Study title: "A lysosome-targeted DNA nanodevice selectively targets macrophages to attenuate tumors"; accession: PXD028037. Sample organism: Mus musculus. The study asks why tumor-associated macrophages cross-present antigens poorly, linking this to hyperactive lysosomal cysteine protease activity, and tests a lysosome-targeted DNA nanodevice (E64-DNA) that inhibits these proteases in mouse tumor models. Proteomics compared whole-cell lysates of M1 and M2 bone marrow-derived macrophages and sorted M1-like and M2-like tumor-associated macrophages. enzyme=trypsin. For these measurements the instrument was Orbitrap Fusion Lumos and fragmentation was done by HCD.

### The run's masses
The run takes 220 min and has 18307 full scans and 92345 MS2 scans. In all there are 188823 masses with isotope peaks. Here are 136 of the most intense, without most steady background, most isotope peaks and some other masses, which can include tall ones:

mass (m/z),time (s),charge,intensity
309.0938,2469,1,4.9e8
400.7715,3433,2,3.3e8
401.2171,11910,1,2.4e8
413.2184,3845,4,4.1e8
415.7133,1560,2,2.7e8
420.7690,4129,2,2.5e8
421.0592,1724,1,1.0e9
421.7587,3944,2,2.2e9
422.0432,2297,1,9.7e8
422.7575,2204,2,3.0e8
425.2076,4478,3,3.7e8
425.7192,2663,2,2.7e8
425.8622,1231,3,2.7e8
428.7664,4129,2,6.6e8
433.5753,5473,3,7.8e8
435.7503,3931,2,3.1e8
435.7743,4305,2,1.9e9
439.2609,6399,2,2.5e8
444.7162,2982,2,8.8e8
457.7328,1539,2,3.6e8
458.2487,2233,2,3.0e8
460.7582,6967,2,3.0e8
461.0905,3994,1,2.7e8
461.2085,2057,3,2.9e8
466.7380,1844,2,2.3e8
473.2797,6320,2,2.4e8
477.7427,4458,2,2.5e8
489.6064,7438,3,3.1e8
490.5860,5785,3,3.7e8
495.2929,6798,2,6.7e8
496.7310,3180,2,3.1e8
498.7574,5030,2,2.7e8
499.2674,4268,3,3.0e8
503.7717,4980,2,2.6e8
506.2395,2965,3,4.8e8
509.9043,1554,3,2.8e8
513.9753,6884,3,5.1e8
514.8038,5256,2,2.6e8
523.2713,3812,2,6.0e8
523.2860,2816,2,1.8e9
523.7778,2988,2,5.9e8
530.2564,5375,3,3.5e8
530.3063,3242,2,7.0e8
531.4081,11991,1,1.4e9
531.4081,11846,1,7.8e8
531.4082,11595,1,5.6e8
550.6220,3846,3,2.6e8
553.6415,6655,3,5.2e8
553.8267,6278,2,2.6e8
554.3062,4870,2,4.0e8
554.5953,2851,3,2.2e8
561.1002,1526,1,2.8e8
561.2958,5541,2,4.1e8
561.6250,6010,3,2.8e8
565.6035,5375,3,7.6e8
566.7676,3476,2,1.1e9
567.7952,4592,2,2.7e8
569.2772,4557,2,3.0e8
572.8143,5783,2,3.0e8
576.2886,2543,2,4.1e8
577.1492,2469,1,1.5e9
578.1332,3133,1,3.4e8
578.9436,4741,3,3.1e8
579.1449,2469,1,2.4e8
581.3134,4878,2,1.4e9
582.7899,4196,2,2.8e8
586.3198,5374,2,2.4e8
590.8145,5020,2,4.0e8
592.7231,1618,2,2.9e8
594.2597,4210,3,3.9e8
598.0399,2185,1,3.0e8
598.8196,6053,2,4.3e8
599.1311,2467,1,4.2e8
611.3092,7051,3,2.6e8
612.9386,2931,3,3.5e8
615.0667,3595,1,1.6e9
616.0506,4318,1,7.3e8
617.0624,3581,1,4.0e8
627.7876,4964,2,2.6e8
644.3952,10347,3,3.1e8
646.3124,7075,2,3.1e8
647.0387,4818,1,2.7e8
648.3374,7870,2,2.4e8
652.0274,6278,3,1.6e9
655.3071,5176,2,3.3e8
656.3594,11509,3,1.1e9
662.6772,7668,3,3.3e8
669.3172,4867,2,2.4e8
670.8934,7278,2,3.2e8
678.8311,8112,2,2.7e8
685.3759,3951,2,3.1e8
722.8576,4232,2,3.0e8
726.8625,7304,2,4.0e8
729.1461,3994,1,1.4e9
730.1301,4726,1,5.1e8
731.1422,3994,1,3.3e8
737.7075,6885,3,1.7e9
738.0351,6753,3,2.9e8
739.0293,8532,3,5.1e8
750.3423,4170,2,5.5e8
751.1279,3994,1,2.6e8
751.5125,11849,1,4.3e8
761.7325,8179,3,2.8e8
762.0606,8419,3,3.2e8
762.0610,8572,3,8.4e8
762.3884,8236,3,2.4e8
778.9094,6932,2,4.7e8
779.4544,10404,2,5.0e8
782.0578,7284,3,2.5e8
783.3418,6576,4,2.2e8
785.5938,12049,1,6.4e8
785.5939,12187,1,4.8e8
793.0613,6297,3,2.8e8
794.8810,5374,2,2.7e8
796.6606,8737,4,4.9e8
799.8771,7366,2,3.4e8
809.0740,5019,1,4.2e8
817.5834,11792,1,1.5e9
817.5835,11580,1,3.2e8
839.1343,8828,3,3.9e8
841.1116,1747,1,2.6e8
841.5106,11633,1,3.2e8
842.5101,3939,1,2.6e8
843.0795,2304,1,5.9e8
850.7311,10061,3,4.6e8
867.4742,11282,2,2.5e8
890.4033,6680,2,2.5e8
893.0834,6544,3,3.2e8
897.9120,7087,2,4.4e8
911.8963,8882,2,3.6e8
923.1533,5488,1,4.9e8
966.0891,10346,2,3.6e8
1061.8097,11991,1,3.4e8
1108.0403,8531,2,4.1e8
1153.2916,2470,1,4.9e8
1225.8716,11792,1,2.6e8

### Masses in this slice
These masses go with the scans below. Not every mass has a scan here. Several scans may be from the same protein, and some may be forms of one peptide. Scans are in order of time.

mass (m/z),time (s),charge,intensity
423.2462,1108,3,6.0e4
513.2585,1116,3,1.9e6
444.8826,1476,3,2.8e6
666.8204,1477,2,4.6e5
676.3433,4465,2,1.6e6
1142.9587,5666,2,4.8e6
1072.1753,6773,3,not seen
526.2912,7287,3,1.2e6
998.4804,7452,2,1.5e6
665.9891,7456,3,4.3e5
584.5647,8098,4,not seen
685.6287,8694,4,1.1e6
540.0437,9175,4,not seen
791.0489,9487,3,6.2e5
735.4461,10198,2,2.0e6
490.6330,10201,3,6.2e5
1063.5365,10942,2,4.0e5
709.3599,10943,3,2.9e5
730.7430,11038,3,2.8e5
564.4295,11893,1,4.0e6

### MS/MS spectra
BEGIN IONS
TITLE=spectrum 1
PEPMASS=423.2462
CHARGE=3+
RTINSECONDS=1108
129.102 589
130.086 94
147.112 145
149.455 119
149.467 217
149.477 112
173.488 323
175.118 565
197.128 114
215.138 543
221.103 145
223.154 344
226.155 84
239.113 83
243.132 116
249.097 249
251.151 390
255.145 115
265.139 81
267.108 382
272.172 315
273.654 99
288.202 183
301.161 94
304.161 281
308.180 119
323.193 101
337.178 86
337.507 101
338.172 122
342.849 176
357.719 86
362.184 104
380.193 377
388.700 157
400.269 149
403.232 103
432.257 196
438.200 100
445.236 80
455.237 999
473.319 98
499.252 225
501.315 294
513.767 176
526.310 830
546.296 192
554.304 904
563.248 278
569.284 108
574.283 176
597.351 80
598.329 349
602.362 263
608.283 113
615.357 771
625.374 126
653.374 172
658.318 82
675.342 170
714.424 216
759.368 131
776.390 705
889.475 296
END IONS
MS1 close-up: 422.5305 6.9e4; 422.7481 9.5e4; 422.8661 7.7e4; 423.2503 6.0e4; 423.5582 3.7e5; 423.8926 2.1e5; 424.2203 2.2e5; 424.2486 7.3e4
Sequence: RSGPGVVNTKPR (99%)
Protein: Microtubule-associated protein 1S (Map1s, Q8C052)
Peak identities: 455.237 b5, 554.304 b6, 526.310 a6, 615.357 y5, 175.118 y1, 598.329 y5-17, 272.172 y2, 501.315 y4, 714.424 y6, 653.374 b7, 400.269 y3, 625.374 a7, 308.180 y5^2, 255.145 y2-17, 323.193 y9^3, 301.161 b3, 357.719 y6^2, 597.351 y5-18

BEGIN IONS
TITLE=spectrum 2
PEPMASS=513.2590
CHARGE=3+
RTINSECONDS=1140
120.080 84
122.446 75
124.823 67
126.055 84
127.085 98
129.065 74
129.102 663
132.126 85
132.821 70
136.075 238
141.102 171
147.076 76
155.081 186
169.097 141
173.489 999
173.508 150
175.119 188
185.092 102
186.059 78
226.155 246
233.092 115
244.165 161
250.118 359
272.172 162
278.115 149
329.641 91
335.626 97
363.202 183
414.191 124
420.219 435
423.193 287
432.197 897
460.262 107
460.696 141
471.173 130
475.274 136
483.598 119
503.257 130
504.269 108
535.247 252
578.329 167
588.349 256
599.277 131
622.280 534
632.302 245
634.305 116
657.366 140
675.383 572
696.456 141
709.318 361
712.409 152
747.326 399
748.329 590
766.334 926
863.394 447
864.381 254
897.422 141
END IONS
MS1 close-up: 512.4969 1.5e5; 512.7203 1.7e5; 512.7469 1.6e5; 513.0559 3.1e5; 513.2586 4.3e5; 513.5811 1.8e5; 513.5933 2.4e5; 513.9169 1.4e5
Sequence: KPPPPASPGSSDSSAR (99%)
Protein: Microtubule-associated protein 1S (Map1s, Q8C052)
Peak identities: 766.334 y8, 432.197 y9^2, 748.329 y8-18, 675.383 b7, 622.280 y6, 863.394 y9, 420.219 y4, 709.318 y7, 423.193 y9-18^2, 588.349 b6, 535.247 y5, 226.155 b2, 175.119 y1, 155.081 internal-PG, 363.202 internal-PPPA, 141.102 internal-PA-28, 169.097 internal-PA, 657.366 b7-18, 599.277 y13-18^2, 185.092 internal-SP, 127.085 internal-PG-28

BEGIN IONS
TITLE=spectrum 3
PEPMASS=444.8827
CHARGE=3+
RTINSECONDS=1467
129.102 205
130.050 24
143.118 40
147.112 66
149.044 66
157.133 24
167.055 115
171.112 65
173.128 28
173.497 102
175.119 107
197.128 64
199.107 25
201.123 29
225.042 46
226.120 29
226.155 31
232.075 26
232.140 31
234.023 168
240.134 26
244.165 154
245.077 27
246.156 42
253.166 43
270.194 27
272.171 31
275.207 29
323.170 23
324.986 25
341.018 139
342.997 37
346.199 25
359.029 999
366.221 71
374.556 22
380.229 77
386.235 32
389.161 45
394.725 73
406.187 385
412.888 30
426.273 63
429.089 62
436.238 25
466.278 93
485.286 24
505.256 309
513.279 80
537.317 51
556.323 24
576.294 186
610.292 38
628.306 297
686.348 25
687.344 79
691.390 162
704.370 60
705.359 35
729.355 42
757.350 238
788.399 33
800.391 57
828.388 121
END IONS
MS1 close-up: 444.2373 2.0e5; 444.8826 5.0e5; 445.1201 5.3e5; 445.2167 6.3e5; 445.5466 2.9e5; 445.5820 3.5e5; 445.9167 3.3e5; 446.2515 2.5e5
Sequence: LRGGEDEAVC[Carbamidomethyl]AR (99%)
Protein: Microtubule-associated protein 1S (Map1s, Q8C052)
Peak identities: 406.187 y3, 505.256 y4, 628.306 b6, 757.350 b7, 576.294 y5, 828.388 b8, 175.119 y1, 513.279 b5, 800.391 a8, 389.161 y3-17, 253.166 b2-17, 246.156 y2, 729.355 a7, 610.292 b6-18, 270.194 b2, 485.286 a5

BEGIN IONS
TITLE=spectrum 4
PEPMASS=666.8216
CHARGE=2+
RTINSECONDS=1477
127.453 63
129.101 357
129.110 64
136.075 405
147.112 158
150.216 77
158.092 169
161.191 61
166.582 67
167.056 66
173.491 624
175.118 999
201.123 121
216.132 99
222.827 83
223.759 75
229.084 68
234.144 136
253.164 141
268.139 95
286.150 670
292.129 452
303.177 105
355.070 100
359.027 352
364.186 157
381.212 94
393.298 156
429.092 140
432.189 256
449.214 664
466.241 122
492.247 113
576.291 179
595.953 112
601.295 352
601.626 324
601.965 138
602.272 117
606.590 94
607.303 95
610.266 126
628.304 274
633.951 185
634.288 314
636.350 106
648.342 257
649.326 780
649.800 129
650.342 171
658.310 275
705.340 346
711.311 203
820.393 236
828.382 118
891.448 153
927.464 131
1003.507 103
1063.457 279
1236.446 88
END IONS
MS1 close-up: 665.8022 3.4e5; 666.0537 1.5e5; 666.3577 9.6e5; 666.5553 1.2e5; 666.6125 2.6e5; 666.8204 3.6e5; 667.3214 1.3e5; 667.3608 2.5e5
The same neutral mass as scan 3, in a different charge state and at about the same time. Recurring here: that scan's b6, b8, y1 and y5.
Sequence: LRGGEDEAVC[Carbamidomethyl]AR (99%)
Protein: Microtubule-associated protein 1S (Map1s, Q8C052)
Peak identities: 175.118 y1, 705.340 y6, 1063.457 y10, 658.310 precursor-17^2, 628.304 b6, 576.291 y5, 158.092 y1-17, 253.164 b2-17, 927.464 b9, 610.266 y11^2, 828.382 b8

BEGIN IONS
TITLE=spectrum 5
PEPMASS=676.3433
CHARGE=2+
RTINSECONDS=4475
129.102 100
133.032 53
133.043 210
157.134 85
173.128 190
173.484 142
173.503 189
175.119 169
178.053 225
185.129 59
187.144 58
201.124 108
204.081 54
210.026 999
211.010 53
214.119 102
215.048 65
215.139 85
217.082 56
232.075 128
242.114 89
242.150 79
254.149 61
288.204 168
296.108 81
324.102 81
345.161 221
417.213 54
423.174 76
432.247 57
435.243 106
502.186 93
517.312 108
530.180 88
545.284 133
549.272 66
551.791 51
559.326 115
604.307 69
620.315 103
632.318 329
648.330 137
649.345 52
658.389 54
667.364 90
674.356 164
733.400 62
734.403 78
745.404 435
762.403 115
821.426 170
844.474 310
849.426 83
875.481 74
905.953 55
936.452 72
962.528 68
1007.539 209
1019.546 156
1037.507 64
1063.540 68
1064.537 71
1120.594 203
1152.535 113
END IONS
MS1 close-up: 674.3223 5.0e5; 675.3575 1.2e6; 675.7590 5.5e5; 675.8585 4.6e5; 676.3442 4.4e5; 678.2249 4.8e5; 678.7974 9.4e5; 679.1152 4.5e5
Sequence: ALC[Carbamidomethyl]YVISGQGQR (99%)
Protein: Microtubule-associated protein 1S (Map1s, Q8C052)
Peak identities: 745.404 y7, 632.318 y6, 844.474 y8, 345.161 b3, 133.043 immonium C(cam), 1007.539 y9, 175.119 y1, 545.284 y5, 157.134 a2, 423.174 internal-C[Carbamidomethyl]YV, 185.129 b2

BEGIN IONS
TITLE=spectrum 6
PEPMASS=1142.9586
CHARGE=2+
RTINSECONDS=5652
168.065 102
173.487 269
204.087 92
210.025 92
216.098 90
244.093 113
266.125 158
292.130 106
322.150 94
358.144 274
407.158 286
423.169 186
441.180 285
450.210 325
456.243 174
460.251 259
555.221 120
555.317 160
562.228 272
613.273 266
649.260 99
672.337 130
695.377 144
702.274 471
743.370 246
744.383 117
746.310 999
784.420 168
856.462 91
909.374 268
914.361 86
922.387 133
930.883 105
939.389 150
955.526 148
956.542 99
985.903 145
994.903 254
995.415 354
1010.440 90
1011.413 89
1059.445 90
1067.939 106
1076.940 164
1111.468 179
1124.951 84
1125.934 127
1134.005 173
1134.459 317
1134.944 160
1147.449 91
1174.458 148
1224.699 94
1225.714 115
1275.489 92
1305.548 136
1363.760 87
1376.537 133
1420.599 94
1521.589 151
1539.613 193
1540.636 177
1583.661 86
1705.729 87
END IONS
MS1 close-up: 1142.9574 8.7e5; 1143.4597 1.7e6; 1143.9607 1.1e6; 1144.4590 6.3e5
Sequence: C[Pyro-carbamidomethyl]LTTNEYDGHTTYPSHQYD (70%) or anything else (30%)
Protein: Flavin reductase (NADPH) (Blvrb, Q923D2), if the peptide is right
Peak identities: 746.310 y6, 702.274 b6, 450.210 internal-PSHQ, 1134.459 precursor-17^2, 407.158 y3-18, 441.180 b4-18, 358.144 b3, 562.228 y4, 909.374 y7, 613.273 internal-PSHQY, 994.903 b17^2, 1539.613 b13, 1111.468 y9, 266.125 internal-HQ, 1521.589 b13-18, 1174.458 b10, 985.903 b17-18^2, 1305.548 y11, 1376.537 b12, 555.221 b5-18, 244.093 internal-NE, 1067.939 b18-17^2, 292.130 internal-QY, 930.883 b16^2, 649.260 y5, 1420.599 y12, 322.150 internal-PSH, 1275.489 b11, 1010.440 y8, 216.098 internal-TN, 1583.661 y13

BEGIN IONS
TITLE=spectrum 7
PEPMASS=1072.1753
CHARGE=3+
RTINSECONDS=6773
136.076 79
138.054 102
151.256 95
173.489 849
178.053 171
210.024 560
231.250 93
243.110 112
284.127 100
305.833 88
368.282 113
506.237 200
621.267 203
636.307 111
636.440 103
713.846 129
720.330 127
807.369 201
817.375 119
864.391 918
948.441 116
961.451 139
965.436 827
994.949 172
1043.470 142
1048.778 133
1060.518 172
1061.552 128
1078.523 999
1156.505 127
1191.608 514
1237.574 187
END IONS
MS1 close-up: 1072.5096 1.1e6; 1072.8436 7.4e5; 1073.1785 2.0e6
Sequence: GTEGHQGPLTC[Carbamidomethyl]VATNQDGSLILTGSVDC[Carbamidomethyl]QAK (90%)
Protein: Angio-associated migratory cell protein (Aamp, J3QN89)
Peak identities: 1078.523 y10, 864.391 y8, 965.436 y9, 1191.608 y11, 621.267 y5, 807.369 y7, 506.237 y4, 1237.574 b12, 1060.518 y10-18, 720.330 y6, 817.375 b16-18^2, 243.110 internal-NQ

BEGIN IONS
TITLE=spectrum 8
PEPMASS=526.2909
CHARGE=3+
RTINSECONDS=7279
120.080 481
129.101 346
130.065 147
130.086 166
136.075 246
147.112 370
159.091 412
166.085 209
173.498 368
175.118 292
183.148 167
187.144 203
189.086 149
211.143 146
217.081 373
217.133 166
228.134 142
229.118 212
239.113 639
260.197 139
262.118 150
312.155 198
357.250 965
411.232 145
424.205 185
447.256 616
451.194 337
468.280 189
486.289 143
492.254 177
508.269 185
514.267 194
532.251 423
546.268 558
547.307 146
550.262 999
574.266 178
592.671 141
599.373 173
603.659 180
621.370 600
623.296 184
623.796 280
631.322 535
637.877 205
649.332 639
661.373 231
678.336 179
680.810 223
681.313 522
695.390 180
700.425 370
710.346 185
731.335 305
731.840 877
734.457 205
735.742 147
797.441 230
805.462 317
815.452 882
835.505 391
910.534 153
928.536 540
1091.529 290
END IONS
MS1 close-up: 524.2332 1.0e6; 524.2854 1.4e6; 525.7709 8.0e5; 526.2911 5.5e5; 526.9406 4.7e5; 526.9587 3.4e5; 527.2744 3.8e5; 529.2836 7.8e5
Sequence: HTPDVVLDTLEPLK (99%)
Protein: SLIT-ROBO Rho GTPase-activating protein 2 (Srgap2, Q91Z67)
Peak identities: 550.262 b5, 357.250 y3, 815.452 y7, 239.113 b2, 649.332 b6, 928.536 y8, 631.322 b6-18, 532.251 b5-18, 700.425 y6, 147.112 y1, 129.101 y1-18, 451.194 b4, 661.373 y12-17^2, 797.441 y7-18, 312.155 internal-PDV, 468.280 y4-18, 599.373 y5, 130.086 y1-17, 486.289 y4, 260.197 y2

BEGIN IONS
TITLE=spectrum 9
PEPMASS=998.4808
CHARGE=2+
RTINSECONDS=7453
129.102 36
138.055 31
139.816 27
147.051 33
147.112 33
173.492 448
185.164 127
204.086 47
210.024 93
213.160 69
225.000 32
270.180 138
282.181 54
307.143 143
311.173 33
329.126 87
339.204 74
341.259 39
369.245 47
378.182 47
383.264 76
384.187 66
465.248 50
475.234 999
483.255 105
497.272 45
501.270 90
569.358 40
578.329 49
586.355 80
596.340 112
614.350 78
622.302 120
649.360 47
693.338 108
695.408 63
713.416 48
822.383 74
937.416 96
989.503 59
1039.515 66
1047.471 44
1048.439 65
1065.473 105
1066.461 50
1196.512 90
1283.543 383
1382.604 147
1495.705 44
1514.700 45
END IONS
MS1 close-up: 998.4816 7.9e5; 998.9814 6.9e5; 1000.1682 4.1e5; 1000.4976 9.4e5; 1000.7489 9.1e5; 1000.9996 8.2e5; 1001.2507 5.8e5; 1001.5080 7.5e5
Sequence: VLGSGSLVSMQDEAFPAC[Carbamidomethyl]K (99%)
Protein: Microtubule-associated protein 1S (Map1s, Q8C052)
Peak identities: 475.234 y4, 1283.543 y11, 1382.604 y12, 307.143 y2, 270.180 b3, 185.164 a2, 622.302 y5, 596.340 b7-18, 693.338 y6, 483.255 b6-18, 1065.473 y9, 937.416 y8, 501.270 b6, 1196.512 y10, 329.126 internal-PAC[Carbamidomethyl], 586.355 a7, 614.350 b7, 339.204 b4-18, 822.383 y7, 213.160 b2, 1048.439 y9-17, 695.408 b8-18, 713.416 b8, 378.182 y3, 1047.471 y9-18, 1495.705 y13, 129.102 y1-18, 147.112 y1

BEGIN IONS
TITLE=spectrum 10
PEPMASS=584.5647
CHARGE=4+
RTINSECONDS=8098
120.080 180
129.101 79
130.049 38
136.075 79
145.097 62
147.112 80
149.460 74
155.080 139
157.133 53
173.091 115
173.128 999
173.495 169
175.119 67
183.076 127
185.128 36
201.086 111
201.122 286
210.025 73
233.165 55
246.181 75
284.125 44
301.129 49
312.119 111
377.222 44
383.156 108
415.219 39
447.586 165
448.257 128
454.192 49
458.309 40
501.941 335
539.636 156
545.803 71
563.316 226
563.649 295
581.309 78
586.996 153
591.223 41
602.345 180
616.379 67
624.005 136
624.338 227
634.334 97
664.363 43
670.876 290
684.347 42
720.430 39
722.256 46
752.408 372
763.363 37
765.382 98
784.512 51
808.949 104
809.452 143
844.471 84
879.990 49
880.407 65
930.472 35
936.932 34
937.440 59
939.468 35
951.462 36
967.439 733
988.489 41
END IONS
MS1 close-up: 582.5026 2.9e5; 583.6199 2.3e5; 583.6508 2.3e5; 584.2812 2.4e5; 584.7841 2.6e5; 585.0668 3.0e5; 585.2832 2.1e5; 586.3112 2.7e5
Sequence: no confident match

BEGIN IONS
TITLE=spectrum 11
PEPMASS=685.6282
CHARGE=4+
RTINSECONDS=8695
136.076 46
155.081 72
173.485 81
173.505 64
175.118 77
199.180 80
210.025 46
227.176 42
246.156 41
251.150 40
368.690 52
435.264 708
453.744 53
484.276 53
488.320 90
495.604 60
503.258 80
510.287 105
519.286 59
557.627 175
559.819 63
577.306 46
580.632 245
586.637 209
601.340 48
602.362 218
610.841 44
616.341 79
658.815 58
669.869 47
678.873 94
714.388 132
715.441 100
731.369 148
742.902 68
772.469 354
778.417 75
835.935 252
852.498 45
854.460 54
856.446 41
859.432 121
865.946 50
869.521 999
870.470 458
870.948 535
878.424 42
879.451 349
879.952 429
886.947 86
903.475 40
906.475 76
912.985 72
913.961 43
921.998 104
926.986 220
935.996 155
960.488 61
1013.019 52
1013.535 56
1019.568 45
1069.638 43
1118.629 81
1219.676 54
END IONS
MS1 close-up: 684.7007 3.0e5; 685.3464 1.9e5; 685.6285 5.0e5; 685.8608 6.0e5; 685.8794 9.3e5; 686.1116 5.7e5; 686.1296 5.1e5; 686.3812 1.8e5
Sequence: HLDRVDAVLVTHAGADSLPGLNSLLR (99%)
Protein: Microtubule-associated protein 1S (Map1s, Q8C052)
Peak identities: 869.521 y8, 435.264 y8^2, 870.948 b17-17^2, 879.952 b17^2 iso1, 772.469 y7, 879.451 b17^2, 835.935 b16^2, 926.986 b18-18^2, 602.362 y5, 586.637 b17^3, 557.627 b16^3, 935.996 b18^2, 714.388 b13^2, 510.287 b9^2, 715.441 y6, 678.873 b12^2, 488.320 y4, 1118.629 b10, 199.180 internal-LL-28, 175.118 y1, 906.475 b8, 778.417 b15^2, 155.081 internal-PG, 742.902 b14^2, 559.819 b10^2, 495.604 b14^3, 519.286 b15^3, 1219.676 b11, 453.744 b8^2, 368.690 b6^2, 1013.019 b20^2, 601.340 b11-18^2, 669.869 b12-18^2, 1019.568 b9, 852.498 y8-17, 1069.638 y10, 227.176 internal-LL, 251.150 b2

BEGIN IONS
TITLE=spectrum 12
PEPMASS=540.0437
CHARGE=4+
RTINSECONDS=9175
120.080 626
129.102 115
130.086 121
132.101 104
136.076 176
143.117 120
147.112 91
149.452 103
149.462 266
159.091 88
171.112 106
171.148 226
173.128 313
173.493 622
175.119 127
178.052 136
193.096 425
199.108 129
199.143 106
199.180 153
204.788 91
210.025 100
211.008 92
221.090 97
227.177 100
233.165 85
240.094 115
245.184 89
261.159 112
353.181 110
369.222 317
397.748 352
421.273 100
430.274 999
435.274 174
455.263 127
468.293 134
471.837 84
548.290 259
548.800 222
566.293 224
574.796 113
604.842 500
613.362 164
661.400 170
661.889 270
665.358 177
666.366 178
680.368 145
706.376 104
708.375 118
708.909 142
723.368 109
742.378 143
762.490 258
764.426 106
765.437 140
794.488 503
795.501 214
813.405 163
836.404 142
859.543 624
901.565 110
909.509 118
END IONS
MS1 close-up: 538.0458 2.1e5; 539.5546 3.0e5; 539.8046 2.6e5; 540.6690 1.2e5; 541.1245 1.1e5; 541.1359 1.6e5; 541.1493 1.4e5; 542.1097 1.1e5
Sequence: VVAC[Carbamidomethyl]TSAFLLWDPTKVPPR (99%)
Protein: Flavin reductase (NADPH) (Blvrb, Q923D2)
Peak identities: 120.080 immonium F, 794.488 y7, 604.842 y10^2, 397.748 y7^2, 369.222 y3, 548.290 y9^2, 171.148 a2, 836.404 b8, 468.293 y4, 455.263 y8^2, 175.119 y1, 909.509 y8, 199.143 b2, 159.091 immonium W

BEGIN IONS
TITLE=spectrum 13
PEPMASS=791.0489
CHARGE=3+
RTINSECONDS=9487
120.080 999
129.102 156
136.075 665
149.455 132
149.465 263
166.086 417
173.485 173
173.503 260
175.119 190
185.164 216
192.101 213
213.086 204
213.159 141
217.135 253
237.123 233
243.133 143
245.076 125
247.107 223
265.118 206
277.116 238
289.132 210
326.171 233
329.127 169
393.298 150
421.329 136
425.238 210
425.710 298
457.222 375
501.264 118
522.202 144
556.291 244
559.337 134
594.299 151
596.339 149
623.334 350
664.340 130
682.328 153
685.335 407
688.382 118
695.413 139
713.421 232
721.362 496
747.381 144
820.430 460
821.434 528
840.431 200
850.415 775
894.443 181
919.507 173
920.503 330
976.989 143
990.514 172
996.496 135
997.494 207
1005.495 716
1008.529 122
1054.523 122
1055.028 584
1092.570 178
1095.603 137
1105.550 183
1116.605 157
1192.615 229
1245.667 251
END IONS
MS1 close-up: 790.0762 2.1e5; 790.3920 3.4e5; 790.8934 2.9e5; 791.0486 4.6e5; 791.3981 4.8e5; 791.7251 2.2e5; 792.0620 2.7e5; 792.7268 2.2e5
Compared with scan 9, this peptide measures about 375.18 Da heavier. The peaks in common include that scan's b2, b6 and b8. Moved by the same mass: scan 9's y2 to 682.328 (y5 here), y4 to 850.415 (y7 here), y5 to 997.494 (y8 here).
Sequence: VLGSGSLVSMQDEAFPAC[Carbamidomethyl]KVEF (90%)
Protein: Microtubule-associated protein 1S (Map1s, Q8C052)
Peak identities: 120.080 immonium F, 850.415 y7, 166.086 y1, 685.335 internal-PAC[Carbamidomethyl]KVE, 457.222 internal-PAC[Carbamidomethyl]K, 425.710 y7^2, 556.291 internal-PAC[Carbamidomethyl]KV, 277.116 y2-18, 713.421 b8, 185.164 a2, 997.494 y8, 329.127 internal-PAC[Carbamidomethyl], 682.328 y5, 596.339 b7-18, 213.159 b2, 695.413 b8-18, 501.264 b6

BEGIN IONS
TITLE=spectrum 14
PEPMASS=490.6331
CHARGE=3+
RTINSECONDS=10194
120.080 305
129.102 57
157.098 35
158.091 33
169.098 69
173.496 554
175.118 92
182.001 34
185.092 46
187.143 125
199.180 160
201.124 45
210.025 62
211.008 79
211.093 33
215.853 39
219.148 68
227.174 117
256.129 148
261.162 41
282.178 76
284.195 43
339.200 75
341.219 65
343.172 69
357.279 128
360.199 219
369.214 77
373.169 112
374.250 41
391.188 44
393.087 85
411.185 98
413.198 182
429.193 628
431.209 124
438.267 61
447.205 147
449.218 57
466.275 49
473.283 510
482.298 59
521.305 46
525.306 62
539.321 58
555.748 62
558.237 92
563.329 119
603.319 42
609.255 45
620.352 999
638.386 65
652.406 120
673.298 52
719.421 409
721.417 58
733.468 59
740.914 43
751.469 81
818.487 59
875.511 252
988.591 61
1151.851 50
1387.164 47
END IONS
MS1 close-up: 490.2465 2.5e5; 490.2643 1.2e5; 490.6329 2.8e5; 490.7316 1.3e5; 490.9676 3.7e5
Sequence: LLSPALGVVFLNAR (99%)
Protein: Microtubule-associated protein 1S (Map1s, Q8C052)
Peak identities: 620.352 y5, 473.283 y4, 719.421 y6, 120.080 immonium F, 875.511 y8, 360.199 y3, 199.180 a2, 256.129 internal-SPA, 652.406 b7, 227.174 b2, 175.118 y1, 751.469 b8, 369.214 internal-LSPA, 339.200 internal-PALG, 169.098 internal-PA, 343.172 y3-17, 341.219 internal-ALGV, 988.591 y9, 818.487 y7, 482.298 b5, 733.468 b8-18, 129.102 internal-GV-28, 185.092 internal-SP, 201.124 internal-LS, 603.319 y5-17, 261.162 internal-FL, 157.098 internal-GV, 158.091 y1-17

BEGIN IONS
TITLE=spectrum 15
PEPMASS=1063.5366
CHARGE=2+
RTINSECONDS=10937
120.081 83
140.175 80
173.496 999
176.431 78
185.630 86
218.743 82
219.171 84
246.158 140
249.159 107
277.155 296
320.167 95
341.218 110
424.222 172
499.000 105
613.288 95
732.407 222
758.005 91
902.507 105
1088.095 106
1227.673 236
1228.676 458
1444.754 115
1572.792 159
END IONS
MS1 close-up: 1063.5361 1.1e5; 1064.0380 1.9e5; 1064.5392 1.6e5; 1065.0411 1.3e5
Sequence: YLFMGASEPDLGLPLFEAR (90%)
Protein: Hereditary hemochromatosis protein homolog (Hfe, P70387)
Peak identities: 277.155 b2, 1227.673 y11, 732.407 y6, 424.222 b3, 246.158 y2, 249.159 a2, 902.507 y8, 120.081 immonium F

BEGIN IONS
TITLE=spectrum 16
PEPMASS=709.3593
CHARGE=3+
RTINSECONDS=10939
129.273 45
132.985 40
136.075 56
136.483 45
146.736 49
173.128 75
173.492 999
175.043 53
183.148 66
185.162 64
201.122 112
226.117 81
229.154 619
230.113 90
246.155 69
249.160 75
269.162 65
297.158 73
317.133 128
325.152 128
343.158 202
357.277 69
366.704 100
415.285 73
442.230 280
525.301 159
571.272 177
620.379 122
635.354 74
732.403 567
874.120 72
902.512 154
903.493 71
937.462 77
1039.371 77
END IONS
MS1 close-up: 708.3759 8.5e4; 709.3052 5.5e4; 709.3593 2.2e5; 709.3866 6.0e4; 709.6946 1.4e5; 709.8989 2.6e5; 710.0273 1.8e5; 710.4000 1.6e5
Same neutral mass as scan 15, at another charge and at about the same time. The peaks in common include scan 15's y2, y6 and y8.
Sequence: YLFMGASEPDLGLPLFEAR (60%) or anything else (40%)
Protein: Hereditary hemochromatosis protein homolog (Hfe, P70387), if the peptide is right
Peak identities: 732.403 y6, 902.512 y8, 366.704 y6^2, 249.160 a2, 635.354 y5, 246.155 y2, 136.075 immonium Y

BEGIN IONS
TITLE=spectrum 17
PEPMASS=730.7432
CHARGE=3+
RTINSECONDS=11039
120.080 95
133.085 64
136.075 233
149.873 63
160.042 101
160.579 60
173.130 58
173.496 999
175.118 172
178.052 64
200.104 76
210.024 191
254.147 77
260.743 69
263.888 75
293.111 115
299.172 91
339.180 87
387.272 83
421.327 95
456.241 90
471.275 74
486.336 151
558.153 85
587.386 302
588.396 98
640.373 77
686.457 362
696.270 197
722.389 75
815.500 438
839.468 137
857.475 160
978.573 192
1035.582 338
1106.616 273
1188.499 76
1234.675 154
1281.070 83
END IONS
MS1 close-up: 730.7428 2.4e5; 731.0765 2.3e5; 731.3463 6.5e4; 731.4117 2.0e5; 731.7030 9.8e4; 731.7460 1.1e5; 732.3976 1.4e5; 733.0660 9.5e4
Sequence: TGLTTLAQAVQAGYEVTVLVR (99%)
Protein: Flavin reductase (NADPH) (Blvrb, Q923D2)
Peak identities: 815.500 y7, 686.457 y6, 1035.582 y9, 587.386 y5, 1106.616 y10, 136.075 immonium Y, 978.573 y8, 175.118 y1, 857.475 b9, 1234.675 y11, 486.336 y4, 839.468 b9-18, 293.111 internal-YE, 299.172 internal-QAV, 456.241 b5-18, 387.272 y3, 254.147 b3-18, 640.373 b7-18, 200.104 internal-AQ

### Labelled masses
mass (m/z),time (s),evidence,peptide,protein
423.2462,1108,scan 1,RSGPGVVNTKPR,Map1s
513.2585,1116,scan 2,KPPPPASPGSSDSSAR,Map1s
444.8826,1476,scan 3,LRGGEDEAVC[Carbamidomethyl]AR,Map1s
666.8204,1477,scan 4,LRGGEDEAVC[Carbamidomethyl]AR,Map1s
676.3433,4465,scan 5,ALC[Carbamidomethyl]YVISGQGQR,Map1s
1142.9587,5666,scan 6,C[Pyro-carbamidomethyl]LTTNEYDGHTTYPSHQYD (uncertain),"Blvrb, if the peptide is right"
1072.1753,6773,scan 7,GTEGHQGPLTC[Carbamidomethyl]VATNQDGSLILTGSVDC[Carbamidomethyl]QAK,Aamp
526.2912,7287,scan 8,HTPDVVLDTLEPLK,Srgap2
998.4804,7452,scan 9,VLGSGSLVSMQDEAFPAC[Carbamidomethyl]K,Map1s
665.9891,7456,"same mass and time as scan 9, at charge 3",VLGSGSLVSMQDEAFPAC[Carbamidomethyl]K,Map1s
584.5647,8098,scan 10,not assigned,-
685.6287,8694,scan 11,HLDRVDAVLVTHAGADSLPGLNSLLR,Map1s
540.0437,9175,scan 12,VVAC[Carbamidomethyl]TSAFLLWDPTKVPPR,Blvrb
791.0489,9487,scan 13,VLGSGSLVSMQDEAFPAC[Carbamidomethyl]KVEF,Map1s
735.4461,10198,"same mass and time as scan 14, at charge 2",LLSPALGVVFLNAR,Map1s
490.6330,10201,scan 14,LLSPALGVVFLNAR,Map1s
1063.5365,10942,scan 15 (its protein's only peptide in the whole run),YLFMGASEPDLGLPLFEAR,Hfe (rests on one peptide)
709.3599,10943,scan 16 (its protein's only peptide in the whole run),YLFMGASEPDLGLPLFEAR (uncertain),"Hfe, if the peptide is right (rests on one peptide)"
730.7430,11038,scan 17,TGLTTLAQAVQAGYEVTVLVR,Blvrb
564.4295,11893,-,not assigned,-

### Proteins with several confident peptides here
- Scans 1, 2, 3, 4, 5, 9, 11, 13 and 14: 8 peptides of Microtubule-associated protein 1S (Map1s, Q8C052). These scans cover residues 274-299, 322-335, 341-352, 519-530, 678-693, 887-898 and 952-973 of its 973 residues.
- Scans 12 and 17: 2 peptides of Flavin reductase (NADPH) (Blvrb, Q923D2). These scans cover residues 15-35 and 106-124 of its 206 residues. Scan 6 may belong here too.